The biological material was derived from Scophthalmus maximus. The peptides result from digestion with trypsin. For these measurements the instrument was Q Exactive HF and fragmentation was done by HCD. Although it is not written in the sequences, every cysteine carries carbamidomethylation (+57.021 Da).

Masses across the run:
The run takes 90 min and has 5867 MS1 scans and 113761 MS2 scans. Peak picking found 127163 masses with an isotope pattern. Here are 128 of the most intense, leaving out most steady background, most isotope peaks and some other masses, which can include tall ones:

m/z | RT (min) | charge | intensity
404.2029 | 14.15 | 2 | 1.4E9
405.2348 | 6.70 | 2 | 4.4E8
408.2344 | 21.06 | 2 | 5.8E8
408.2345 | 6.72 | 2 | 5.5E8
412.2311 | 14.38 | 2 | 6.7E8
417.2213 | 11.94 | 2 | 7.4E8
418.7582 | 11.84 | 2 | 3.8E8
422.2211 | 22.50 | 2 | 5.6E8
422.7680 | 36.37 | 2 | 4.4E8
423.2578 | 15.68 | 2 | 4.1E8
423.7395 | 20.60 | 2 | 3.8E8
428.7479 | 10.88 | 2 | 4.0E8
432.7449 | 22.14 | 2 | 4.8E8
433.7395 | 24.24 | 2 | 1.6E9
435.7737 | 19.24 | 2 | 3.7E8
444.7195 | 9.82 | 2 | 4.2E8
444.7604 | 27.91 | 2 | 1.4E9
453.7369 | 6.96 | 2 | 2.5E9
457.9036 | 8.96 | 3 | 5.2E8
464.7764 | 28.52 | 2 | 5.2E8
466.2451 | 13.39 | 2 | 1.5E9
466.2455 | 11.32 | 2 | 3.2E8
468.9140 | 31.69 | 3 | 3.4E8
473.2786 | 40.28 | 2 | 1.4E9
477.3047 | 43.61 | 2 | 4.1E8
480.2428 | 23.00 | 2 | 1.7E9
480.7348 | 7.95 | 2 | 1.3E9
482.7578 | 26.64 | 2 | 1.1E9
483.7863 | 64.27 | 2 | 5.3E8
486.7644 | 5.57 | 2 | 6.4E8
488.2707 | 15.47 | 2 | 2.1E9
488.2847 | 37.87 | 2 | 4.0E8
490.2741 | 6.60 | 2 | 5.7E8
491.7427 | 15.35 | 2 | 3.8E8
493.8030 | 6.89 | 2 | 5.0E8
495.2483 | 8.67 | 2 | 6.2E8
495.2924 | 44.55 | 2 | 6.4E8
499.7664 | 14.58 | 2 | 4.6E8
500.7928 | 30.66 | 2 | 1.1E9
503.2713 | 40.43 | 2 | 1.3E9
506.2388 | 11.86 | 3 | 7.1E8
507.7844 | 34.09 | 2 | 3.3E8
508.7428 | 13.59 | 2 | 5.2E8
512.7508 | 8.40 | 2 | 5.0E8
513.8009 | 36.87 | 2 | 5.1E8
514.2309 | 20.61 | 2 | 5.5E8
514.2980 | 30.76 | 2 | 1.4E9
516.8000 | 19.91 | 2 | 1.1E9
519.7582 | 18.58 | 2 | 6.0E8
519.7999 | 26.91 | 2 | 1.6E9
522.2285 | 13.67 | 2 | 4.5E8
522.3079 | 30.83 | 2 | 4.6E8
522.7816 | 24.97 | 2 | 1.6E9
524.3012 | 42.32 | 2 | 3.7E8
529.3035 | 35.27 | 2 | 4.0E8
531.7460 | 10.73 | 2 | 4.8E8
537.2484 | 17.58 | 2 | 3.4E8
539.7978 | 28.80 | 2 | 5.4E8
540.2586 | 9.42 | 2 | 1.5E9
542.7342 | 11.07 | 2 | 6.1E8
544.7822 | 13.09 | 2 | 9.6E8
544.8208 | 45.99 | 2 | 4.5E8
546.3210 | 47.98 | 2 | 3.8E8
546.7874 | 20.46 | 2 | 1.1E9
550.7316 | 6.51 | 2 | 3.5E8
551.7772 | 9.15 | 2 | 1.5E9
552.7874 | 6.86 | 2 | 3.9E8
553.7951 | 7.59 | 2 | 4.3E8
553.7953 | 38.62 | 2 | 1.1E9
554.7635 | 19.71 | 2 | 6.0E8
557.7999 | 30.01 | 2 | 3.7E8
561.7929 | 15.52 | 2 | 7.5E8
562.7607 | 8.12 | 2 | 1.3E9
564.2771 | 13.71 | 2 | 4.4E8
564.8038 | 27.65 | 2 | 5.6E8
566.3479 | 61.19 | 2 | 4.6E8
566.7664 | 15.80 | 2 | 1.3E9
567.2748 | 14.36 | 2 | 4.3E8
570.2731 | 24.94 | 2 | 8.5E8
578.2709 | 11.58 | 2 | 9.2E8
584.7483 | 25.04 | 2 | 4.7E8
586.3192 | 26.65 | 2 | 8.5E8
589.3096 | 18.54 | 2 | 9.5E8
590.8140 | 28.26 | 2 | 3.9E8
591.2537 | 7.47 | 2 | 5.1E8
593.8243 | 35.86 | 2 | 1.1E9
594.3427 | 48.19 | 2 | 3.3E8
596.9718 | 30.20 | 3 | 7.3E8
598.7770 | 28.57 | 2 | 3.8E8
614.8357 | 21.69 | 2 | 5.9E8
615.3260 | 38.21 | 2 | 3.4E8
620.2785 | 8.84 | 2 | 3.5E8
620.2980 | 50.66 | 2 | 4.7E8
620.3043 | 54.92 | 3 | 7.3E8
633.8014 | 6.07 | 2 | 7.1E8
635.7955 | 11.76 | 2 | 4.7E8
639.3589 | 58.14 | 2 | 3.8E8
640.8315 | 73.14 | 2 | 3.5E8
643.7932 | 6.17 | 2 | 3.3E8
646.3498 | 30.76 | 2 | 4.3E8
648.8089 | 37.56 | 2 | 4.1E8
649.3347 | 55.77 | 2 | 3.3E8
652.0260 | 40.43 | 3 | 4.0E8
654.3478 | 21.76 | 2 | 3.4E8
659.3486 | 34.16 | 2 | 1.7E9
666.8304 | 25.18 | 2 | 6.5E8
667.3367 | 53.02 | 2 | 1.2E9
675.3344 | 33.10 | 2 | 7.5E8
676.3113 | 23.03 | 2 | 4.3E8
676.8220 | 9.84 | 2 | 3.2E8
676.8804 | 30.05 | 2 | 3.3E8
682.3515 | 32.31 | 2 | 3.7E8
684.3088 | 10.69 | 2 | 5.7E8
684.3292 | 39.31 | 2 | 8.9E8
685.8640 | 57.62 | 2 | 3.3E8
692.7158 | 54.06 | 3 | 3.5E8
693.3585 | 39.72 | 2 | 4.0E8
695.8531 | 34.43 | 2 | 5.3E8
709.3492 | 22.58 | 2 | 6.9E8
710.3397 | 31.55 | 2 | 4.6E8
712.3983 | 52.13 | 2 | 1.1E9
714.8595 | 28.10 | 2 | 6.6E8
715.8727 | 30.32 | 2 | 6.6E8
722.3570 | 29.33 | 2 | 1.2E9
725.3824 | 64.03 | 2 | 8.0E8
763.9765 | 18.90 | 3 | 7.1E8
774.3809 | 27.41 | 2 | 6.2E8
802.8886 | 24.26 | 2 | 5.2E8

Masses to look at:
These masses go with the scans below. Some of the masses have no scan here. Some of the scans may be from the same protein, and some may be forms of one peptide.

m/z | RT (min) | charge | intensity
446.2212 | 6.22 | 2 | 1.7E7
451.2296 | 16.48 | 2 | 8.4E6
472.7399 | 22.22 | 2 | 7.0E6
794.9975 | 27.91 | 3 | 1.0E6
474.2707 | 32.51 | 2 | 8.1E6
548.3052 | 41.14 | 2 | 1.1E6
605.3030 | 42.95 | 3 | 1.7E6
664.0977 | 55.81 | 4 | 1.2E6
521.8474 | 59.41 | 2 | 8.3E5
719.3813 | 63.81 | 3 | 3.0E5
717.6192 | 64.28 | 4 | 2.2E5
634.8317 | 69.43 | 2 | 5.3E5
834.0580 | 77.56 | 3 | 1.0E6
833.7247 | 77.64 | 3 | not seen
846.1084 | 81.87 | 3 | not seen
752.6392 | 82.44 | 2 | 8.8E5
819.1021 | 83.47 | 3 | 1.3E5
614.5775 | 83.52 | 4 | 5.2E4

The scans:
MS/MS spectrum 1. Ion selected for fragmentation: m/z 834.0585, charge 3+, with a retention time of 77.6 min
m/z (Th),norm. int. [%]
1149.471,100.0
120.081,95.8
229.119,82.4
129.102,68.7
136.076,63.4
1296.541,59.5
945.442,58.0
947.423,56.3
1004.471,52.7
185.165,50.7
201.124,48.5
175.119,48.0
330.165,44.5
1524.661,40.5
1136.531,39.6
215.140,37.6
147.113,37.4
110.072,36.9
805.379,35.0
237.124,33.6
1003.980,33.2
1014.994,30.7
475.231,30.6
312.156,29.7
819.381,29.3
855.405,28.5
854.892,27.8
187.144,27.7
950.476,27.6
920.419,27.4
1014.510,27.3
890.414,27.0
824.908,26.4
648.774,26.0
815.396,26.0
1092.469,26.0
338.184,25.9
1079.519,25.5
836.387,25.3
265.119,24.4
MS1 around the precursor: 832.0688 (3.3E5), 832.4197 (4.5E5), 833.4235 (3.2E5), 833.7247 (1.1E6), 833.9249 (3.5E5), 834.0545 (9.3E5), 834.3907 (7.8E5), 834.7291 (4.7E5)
Potential peptides:
- IDTYLNAALDLFGGDDGLCHYR picked at isotope +1 (confidence 0.95)
Protein: Caspase-6 (F2P81_010184, A0A6A4SZR6)
Assignments:
  110.072 immonium H
  120.081 immonium F
  136.076 immonium Y
  175.119 y1
  201.124 a2
  229.119 b2
  237.124 internal-TY-CO
  265.119 internal-TY
  312.156 b3-H2O
  330.165 b3
  338.184 y2
  648.774 y11++
  805.379 y6
  819.381 y14++
  854.892 y15++
  890.414 y16++
  920.419 y7
  947.423 y17++
  1003.980 y18++
  1092.469 y9
  1149.471 y10
  1296.541 y11
  1524.661 y13

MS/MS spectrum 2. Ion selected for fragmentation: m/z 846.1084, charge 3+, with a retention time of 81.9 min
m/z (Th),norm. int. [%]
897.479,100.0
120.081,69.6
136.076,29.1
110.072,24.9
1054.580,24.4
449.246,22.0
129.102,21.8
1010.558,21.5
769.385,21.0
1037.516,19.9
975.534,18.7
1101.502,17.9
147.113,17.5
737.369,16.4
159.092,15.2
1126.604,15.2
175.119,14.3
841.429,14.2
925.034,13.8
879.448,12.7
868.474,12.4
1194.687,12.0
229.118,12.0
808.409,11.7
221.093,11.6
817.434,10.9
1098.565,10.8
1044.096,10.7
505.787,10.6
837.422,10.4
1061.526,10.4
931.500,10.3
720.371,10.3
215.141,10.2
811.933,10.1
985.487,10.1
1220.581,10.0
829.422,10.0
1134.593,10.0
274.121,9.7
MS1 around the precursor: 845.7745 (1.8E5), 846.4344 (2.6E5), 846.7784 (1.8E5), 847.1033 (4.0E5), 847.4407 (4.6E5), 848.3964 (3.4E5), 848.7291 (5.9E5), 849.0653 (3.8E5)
Potential peptides: not identified

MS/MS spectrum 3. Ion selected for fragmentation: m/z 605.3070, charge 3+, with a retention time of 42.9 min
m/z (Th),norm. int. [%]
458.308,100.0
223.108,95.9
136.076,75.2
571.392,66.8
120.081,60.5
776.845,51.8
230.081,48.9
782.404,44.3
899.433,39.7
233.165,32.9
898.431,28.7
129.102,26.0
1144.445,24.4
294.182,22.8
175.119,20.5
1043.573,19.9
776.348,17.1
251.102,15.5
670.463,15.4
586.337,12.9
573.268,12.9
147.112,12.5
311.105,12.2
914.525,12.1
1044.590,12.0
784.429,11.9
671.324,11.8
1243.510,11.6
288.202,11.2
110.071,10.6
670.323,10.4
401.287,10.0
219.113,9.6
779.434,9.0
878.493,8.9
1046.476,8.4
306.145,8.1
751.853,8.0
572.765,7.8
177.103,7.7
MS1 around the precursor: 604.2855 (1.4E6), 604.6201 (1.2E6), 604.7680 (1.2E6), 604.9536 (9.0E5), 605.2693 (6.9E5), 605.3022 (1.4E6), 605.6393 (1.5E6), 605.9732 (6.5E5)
Potential peptides:
- SYDNYKEDEVLGIIR (confidence 0.99)
Protein: Caspase-6 (F2P81_010184, A0A6A4SZR6)
Assignments:
  136.076 immonium Y
  175.119 y1
  223.108 a2
  251.102 b2
  288.202 y2
  401.287 y3
  458.308 y4
  571.392 y5
  586.337 y10++
  670.463 y6
  782.404 y13++
  914.525 y8
  1043.573 y9
  1144.445 b9
  1243.510 b10

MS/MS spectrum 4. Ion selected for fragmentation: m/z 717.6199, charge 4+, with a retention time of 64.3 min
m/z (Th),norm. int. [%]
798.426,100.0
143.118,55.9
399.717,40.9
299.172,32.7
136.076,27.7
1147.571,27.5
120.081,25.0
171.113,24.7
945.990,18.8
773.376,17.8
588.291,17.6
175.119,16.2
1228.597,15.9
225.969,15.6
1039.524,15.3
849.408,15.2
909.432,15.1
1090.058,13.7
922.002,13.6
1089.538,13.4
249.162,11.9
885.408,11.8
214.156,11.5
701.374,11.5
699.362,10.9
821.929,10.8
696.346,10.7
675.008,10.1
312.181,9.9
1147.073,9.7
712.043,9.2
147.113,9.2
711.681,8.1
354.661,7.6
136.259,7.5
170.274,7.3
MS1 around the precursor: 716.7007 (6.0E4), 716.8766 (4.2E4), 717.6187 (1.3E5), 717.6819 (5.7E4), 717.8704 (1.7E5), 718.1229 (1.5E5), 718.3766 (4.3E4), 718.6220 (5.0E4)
Potential peptides:
- AVQIYDTSVWRPEPQDALPLFEHR (confidence 0.99)
Protein: Putative WD repeat-containing protein 73 (SMAX5B_005264, A0A2U9CGS9)
Assignments:
  120.081 immonium F
  136.076 immonium Y
  143.118 a2
  171.113 b2
  175.119 y1
  299.172 b3
  312.181 y2
  399.717 y6++
  588.291 y4
  701.374 y5
  798.426 y6
  945.990 y15++
  1147.073 y19++
  1228.597 y20++

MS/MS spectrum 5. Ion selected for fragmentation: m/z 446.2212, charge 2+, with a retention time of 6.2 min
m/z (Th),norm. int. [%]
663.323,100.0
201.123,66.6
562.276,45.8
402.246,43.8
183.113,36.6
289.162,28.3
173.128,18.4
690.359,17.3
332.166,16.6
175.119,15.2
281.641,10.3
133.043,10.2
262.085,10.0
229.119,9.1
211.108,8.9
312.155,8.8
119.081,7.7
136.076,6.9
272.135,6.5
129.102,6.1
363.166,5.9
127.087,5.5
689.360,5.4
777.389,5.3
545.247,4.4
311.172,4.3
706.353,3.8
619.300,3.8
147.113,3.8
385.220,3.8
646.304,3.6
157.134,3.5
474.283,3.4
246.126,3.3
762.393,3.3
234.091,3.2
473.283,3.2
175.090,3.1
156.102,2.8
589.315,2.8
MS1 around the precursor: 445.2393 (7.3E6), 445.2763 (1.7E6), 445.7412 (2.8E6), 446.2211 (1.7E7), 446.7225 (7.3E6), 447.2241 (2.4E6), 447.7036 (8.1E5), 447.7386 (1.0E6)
Potential peptides:
- EVTCINR (confidence 0.99)
Protein: Sushi domain-containing protein (A0A8D3B9S7)
Assignments:
  133.043 immonium C(cam)
  175.119 y1
  201.123 a2
  211.108 b2-H2O
  229.119 b2
  234.091 internal-TC-CO
  262.085 internal-TC
  272.135 y2-NH3
  281.641 y4++
  289.162 y2
  312.155 b3-H2O
  332.166 y5++
  385.220 y3-NH3
  402.246 y3
  545.247 y4-NH3
  562.276 y4
  663.323 y5
  762.393 y6

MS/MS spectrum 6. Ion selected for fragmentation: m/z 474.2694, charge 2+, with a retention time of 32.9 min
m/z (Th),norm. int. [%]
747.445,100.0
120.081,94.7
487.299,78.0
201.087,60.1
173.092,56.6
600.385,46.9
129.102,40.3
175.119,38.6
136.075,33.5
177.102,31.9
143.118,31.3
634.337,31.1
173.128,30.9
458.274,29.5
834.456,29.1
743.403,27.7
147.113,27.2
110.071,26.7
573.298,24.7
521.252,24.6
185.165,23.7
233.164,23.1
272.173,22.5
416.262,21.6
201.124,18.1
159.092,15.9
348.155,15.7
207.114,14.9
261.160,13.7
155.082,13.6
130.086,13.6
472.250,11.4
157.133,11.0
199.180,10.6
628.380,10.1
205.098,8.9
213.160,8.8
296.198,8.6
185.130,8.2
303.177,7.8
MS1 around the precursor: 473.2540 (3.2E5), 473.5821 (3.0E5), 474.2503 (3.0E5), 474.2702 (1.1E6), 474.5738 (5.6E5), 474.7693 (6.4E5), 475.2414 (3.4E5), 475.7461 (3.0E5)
Potential peptides:
- AEFLALQR (confidence 0.99)
Protein: Bifunctional apoptosis regulator (SMAX5B_011377, A0A2U9BMI5)
Assignments:
  120.081 immonium F
  157.133 internal-LA-CO
  173.092 a2
  175.119 y1
  185.130 internal-LA
  201.087 b2
  233.164 internal-FL-CO
  261.160 internal-FL
  303.177 y2
  348.155 b3
  416.262 y3
  487.299 y4
  600.385 y5
  747.445 y6

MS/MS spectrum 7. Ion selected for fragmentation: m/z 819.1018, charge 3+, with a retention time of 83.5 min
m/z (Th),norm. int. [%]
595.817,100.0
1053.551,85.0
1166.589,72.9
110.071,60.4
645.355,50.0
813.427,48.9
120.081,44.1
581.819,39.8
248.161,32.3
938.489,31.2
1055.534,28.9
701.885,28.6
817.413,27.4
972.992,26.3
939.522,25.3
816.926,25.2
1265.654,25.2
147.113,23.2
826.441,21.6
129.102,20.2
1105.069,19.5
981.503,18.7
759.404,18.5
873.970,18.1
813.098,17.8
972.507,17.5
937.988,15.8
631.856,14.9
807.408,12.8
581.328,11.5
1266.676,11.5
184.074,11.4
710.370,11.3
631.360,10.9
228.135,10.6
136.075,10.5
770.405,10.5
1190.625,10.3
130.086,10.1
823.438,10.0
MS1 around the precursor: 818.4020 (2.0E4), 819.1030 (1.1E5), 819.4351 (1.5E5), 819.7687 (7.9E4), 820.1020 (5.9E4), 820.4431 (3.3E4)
Potential peptides:
- VDRDVQILNHVLDDIESFVTK (confidence 0.99)
Protein: Epidermal growth factor receptor kinase substrate 8-like protein 1 (SMAX5B_017502, A0A2U9B3H9)
Assignments:
  110.071 immonium H
  120.081 immonium F
  129.102 y1-H2O
  130.086 y1-NH3
  147.113 y1
  228.135 internal-VQ
  248.161 y2
  581.328 y5
  595.817 b10++
  645.355 b11++
  701.885 b12++
  710.370 y6
  759.404 b13++
  813.098 parent-H2O+++
  813.427 parent-NH3+++
  816.926 b14++
  826.441 b7
  937.988 b16++
  938.489 y8
  939.522 b8
  972.507 b17-H2O++
  972.992 b17-NH3++
  981.503 b17++
  1053.551 b9
  1166.589 y10
  1190.625 b10
  1265.654 y11

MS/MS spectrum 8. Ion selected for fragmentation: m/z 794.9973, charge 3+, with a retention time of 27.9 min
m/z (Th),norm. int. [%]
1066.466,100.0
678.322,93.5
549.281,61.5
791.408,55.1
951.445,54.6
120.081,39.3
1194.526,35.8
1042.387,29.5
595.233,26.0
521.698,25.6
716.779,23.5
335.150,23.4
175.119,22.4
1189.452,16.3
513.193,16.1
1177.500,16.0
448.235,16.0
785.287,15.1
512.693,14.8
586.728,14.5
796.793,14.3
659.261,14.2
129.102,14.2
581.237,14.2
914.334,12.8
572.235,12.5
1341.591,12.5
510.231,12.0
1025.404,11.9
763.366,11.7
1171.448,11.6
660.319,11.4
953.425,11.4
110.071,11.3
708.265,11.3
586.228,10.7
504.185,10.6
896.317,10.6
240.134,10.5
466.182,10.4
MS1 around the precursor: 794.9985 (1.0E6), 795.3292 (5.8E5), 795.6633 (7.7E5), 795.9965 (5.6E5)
Potential peptides:
- EKHDCDEQFQDCLETICR (confidence 0.99)
Protein: Caspase-6 (F2P81_010184, A0A6A4SZR6)
Assignments:
  110.071 immonium H
  120.081 immonium F
  175.119 y1
  240.134 b2-H2O
  335.150 y2
  448.235 y3
  510.231 b4
  512.693 b8-H2O++
  513.193 b8-NH3++
  521.698 b8++
  549.281 y4
  586.228 b9-H2O++
  586.728 b9-NH3++
  595.233 b9++
  659.261 b10++
  660.319 y5-H2O
  678.322 y5
  708.265 b11-NH3++
  716.779 b11++
  785.287 b6
  791.408 y6
  796.793 b12++
  896.317 b7-H2O
  914.334 b7
  951.445 y7
  1042.387 b8
  1066.466 y8
  1171.448 b9-H2O
  1177.500 y9-NH3
  1189.452 b9
  1194.526 y9
  1341.591 y10

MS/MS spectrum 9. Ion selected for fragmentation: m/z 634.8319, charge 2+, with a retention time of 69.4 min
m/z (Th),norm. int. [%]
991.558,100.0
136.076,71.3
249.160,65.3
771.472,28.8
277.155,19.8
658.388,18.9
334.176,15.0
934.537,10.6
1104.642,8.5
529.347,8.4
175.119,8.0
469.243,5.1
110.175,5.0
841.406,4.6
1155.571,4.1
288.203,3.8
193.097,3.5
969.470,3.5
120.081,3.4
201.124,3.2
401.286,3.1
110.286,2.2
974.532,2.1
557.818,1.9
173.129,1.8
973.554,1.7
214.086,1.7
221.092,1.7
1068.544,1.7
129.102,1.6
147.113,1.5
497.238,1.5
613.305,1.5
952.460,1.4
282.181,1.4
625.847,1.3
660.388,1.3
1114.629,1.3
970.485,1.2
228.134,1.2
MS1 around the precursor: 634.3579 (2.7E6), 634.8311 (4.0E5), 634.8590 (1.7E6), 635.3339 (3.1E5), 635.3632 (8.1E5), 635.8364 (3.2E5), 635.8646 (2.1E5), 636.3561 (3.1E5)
Potential peptides:
- ISVQDITSMFK (confidence 0.90)
Protein: Caspase-6 (F2P81_010184, A0A6A4SZR6)
Assignments:
  120.081 immonium F
  129.102 y1-H2O
  147.113 y1
  173.129 a2
  201.124 b2
  277.155 y2-NH3
  282.181 b3-H2O
  613.305 y5
  841.406 y7
  952.460 y8-NH3
  969.470 y8
  1068.544 y9
  1155.571 y10
Probably mixed in: YLGYLEQLLR (2+), giving y1 175.119, y2 288.203, b3 334.176, y3 401.286, b4 497.238, y4 529.347, y5 658.388, y6 771.472, y7 934.537, y8 991.558, y9 1104.642

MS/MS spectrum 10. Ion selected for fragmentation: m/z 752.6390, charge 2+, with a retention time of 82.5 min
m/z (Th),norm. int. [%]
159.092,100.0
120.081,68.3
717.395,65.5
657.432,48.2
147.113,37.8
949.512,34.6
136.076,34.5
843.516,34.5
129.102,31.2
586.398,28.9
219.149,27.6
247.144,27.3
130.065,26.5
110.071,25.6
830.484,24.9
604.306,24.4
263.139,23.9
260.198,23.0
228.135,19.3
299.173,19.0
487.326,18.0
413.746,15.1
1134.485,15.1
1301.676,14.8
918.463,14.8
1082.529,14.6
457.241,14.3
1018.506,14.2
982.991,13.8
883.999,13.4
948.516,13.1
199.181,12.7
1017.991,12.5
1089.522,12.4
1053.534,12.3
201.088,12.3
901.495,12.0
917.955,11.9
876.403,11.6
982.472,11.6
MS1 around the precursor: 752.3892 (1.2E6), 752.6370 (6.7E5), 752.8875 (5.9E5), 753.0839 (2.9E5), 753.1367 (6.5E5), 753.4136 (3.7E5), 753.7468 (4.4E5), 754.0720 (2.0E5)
Potential peptides: not identified

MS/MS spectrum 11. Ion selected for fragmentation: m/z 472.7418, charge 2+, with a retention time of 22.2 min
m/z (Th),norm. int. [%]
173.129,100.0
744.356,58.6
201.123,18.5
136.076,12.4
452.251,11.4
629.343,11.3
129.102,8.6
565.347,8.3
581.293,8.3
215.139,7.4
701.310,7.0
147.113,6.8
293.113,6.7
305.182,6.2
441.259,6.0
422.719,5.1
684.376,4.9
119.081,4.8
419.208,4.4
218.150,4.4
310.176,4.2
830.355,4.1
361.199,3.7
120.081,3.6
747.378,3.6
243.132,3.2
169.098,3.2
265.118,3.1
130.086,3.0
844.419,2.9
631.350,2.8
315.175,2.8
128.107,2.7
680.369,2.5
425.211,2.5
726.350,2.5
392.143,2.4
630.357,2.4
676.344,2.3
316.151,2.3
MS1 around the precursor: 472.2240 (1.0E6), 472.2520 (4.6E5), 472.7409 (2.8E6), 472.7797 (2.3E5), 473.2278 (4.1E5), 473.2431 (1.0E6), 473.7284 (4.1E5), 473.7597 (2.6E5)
Potential peptides:
- SIYEFSAK (confidence 0.95)
Protein: GPX4 peroxidase (A0A8D2ZR25)
Assignments:
  120.081 immonium F
  129.102 y1-H2O
  130.086 y1-NH3
  136.076 immonium Y
  147.113 y1
  173.129 a2
  201.123 b2
  218.150 y2
  265.118 internal-YE-CO
  293.113 internal-YE
  305.182 y3
  452.251 y4
  581.293 y5
  726.350 y6-H2O
  744.356 y6

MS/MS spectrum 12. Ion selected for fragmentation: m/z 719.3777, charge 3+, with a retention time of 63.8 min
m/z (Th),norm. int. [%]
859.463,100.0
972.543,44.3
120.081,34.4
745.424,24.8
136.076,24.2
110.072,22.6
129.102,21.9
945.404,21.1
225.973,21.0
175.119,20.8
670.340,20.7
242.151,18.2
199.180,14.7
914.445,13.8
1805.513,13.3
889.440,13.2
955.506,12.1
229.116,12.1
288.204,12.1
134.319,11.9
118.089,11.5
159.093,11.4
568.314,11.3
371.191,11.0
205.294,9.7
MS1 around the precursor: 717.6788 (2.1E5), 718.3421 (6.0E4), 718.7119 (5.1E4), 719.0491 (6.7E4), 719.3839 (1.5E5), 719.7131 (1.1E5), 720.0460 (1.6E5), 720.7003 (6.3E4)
Potential peptides:
- LQELADASENLLNENTLLR (confidence 0.90)
Protein: Bifunctional apoptosis regulator (SMAX5B_011377, A0A2U9BMI5)
Assignments:
  175.119 y1
  242.151 b2
  288.204 y2
  371.191 b3
  670.340 b6
  745.424 y6
  859.463 y7
  955.506 y8-NH3
  972.543 y8

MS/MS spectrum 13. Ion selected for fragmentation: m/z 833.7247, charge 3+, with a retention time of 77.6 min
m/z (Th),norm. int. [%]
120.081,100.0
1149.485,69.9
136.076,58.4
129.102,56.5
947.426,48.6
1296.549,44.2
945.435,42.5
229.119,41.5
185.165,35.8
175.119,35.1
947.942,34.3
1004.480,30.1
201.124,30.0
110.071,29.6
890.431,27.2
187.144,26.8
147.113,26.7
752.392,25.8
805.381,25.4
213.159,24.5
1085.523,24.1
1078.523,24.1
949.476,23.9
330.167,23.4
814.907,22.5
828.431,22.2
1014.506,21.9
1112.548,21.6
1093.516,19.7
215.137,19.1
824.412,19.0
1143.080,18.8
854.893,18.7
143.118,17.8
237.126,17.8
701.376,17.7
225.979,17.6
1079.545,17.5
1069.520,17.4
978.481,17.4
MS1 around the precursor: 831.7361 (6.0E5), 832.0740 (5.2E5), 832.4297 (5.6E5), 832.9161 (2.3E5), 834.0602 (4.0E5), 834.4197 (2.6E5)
Potential peptides:
- IDTYLNAALDLFGGDDGLCHYR (confidence 0.90)
Protein: Caspase-6 (F2P81_010184, A0A6A4SZR6)
Assignments:
  110.071 immonium H
  120.081 immonium F
  136.076 immonium Y
  175.119 y1
  201.124 a2
  229.119 b2
  330.167 b3
  805.381 y6
  854.893 y15++
  947.426 y17++
  1149.485 y10
  1296.549 y11

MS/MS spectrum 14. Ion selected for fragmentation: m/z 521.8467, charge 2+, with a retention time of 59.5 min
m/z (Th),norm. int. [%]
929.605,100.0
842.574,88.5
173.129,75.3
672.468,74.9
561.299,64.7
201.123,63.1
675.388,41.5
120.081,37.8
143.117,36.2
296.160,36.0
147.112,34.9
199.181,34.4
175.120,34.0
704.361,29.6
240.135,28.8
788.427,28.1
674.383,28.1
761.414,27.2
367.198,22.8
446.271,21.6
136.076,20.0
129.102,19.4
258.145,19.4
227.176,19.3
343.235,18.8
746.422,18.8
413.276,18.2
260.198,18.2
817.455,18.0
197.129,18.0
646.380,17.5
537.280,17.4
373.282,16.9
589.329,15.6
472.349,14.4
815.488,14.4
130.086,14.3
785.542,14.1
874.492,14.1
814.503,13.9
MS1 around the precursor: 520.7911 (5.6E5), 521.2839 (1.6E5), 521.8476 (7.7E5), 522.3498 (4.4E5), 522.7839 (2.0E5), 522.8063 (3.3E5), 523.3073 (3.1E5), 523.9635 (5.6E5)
Potential peptides:
- LSGISLVIIK (confidence 0.99)
Protein: Replication factor A protein 2 (SMAX5B_012149, A0A2U9AXG0)
Assignments:
  129.102 y1-H2O
  130.086 y1-NH3
  147.112 y1
  173.129 a2
  199.181 internal-II-CO
  201.123 b2
  227.176 internal-II
  240.135 b3-H2O
  258.145 b3
  260.198 y2
  373.282 y3
  413.276 y8-NH3++
  472.349 y4
  672.468 y6
  785.542 y7
  842.574 y8
  929.605 y9

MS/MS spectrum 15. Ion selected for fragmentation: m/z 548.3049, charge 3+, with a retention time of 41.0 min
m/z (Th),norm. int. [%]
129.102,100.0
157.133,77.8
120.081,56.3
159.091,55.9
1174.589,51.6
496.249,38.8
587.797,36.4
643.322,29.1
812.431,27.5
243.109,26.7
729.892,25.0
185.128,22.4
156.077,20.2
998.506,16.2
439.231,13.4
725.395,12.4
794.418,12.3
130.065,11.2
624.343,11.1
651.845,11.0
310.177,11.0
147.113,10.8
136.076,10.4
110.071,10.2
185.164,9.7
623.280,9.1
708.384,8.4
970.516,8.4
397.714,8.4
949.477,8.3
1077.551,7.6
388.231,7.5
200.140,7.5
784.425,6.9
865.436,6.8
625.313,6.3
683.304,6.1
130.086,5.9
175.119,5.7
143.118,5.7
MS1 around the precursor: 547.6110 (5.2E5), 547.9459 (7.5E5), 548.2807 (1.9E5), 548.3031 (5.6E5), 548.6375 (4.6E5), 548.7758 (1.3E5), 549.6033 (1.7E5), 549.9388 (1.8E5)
Potential peptides:
- ALGVKPPQNLWEYK (confidence 0.90)
Protein: Bifunctional apoptosis regulator (SMAX5B_011377, A0A2U9BMI5)
Assignments:
  129.102 y1-H2O
  130.086 y1-NH3
  136.076 immonium Y
  147.113 y1
  157.133 a2
  159.091 immonium W
  185.128 b2
  243.109 internal-QN
  310.177 y2
  587.797 y9++
  651.845 y10++
  729.892 y12++
  1174.589 y9

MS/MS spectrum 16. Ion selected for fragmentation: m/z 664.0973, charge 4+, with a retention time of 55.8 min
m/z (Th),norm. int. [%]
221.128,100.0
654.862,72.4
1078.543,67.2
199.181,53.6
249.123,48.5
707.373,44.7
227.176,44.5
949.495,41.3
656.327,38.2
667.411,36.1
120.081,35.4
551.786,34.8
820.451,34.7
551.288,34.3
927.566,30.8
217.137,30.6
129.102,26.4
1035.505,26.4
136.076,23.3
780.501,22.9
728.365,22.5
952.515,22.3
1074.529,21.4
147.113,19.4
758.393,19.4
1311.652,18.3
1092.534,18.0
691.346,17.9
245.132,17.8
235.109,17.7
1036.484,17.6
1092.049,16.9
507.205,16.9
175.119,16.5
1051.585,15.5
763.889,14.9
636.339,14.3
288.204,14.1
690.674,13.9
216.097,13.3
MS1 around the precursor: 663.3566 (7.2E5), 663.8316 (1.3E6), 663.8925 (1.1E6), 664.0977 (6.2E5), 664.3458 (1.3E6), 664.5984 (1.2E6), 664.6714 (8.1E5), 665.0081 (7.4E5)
Potential peptides:
- LLLMLGDEELSKPPYSIENQAHR (confidence 0.90)
Protein: Bifunctional apoptosis regulator (SMAX5B_011377, A0A2U9BMI5)
Assignments:
  136.076 immonium Y
  175.119 y1
  199.181 a2
  227.176 b2
  656.327 y11++
  690.674 y18+++
  728.365 y19+++
  763.889 y13++
  1035.505 y18++
  1092.049 y19++
  1311.652 y11

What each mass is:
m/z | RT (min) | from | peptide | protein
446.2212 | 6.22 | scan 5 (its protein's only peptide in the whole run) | EVTCINR | Sushi domain-containing protein (A0A8D3B9S7) (rests on one peptide)
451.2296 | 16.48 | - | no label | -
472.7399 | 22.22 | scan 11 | SIYEFSAK | GPX4 peroxidase (A0A8D2ZR25)
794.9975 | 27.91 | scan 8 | EKHDCDEQFQDCLETICR | Caspase-6 (A0A6A4SZR6)
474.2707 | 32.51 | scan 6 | AEFLALQR | Bifunctional apoptosis regulator (A0A2U9BMI5)
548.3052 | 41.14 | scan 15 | ALGVKPPQNLWEYK | Bifunctional apoptosis regulator (A0A2U9BMI5)
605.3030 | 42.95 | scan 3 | SYDNYKEDEVLGIIR | Caspase-6 (A0A6A4SZR6)
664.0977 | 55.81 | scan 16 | LLLMLGDEELSKPPYSIENQAHR | Bifunctional apoptosis regulator (A0A2U9BMI5)
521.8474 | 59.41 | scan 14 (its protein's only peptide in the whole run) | LSGISLVIIK | Replication factor A protein 2 (A0A2U9AXG0) (rests on one peptide)
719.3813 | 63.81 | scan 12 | LQELADASENLLNENTLLR | Bifunctional apoptosis regulator (A0A2U9BMI5)
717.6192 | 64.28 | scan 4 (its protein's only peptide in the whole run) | AVQIYDTSVWRPEPQDALPLFEHR | Putative WD repeat-containing protein 73 (A0A2U9CGS9) (rests on one peptide)
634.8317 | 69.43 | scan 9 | ISVQDITSMFK | Caspase-6 (A0A6A4SZR6)
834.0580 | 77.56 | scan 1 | IDTYLNAALDLFGGDDGLCHYR picked at isotope +1 | Caspase-6 (A0A6A4SZR6)
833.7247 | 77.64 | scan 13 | IDTYLNAALDLFGGDDGLCHYR | Caspase-6 (A0A6A4SZR6)
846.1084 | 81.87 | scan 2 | no label | -
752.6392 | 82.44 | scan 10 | no label | -
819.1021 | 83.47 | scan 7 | VDRDVQILNHVLDDIESFVTK | Epidermal growth factor receptor kinase substrate 8-like protein 1 (A0A2U9B3H9)
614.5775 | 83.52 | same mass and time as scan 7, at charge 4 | VDRDVQILNHVLDDIESFVTK | Epidermal growth factor receptor kinase substrate 8-like protein 1 (A0A2U9B3H9)

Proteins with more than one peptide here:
- Scans 1, 3, 8, 9 and 13: 4 peptides of Caspase-6 (F2P81_010184, A0A6A4SZR6). These scans cover residues 49-70, 124-141, 349-363 and 396-406 of its 940 residues.
- Scans 6, 12, 15 and 16: 4 peptides of Bifunctional apoptosis regulator (SMAX5B_011377, A0A2U9BMI5). These scans cover residues 218-240, 252-265, 1155-1162 and 1227-1245 of its 1277 residues.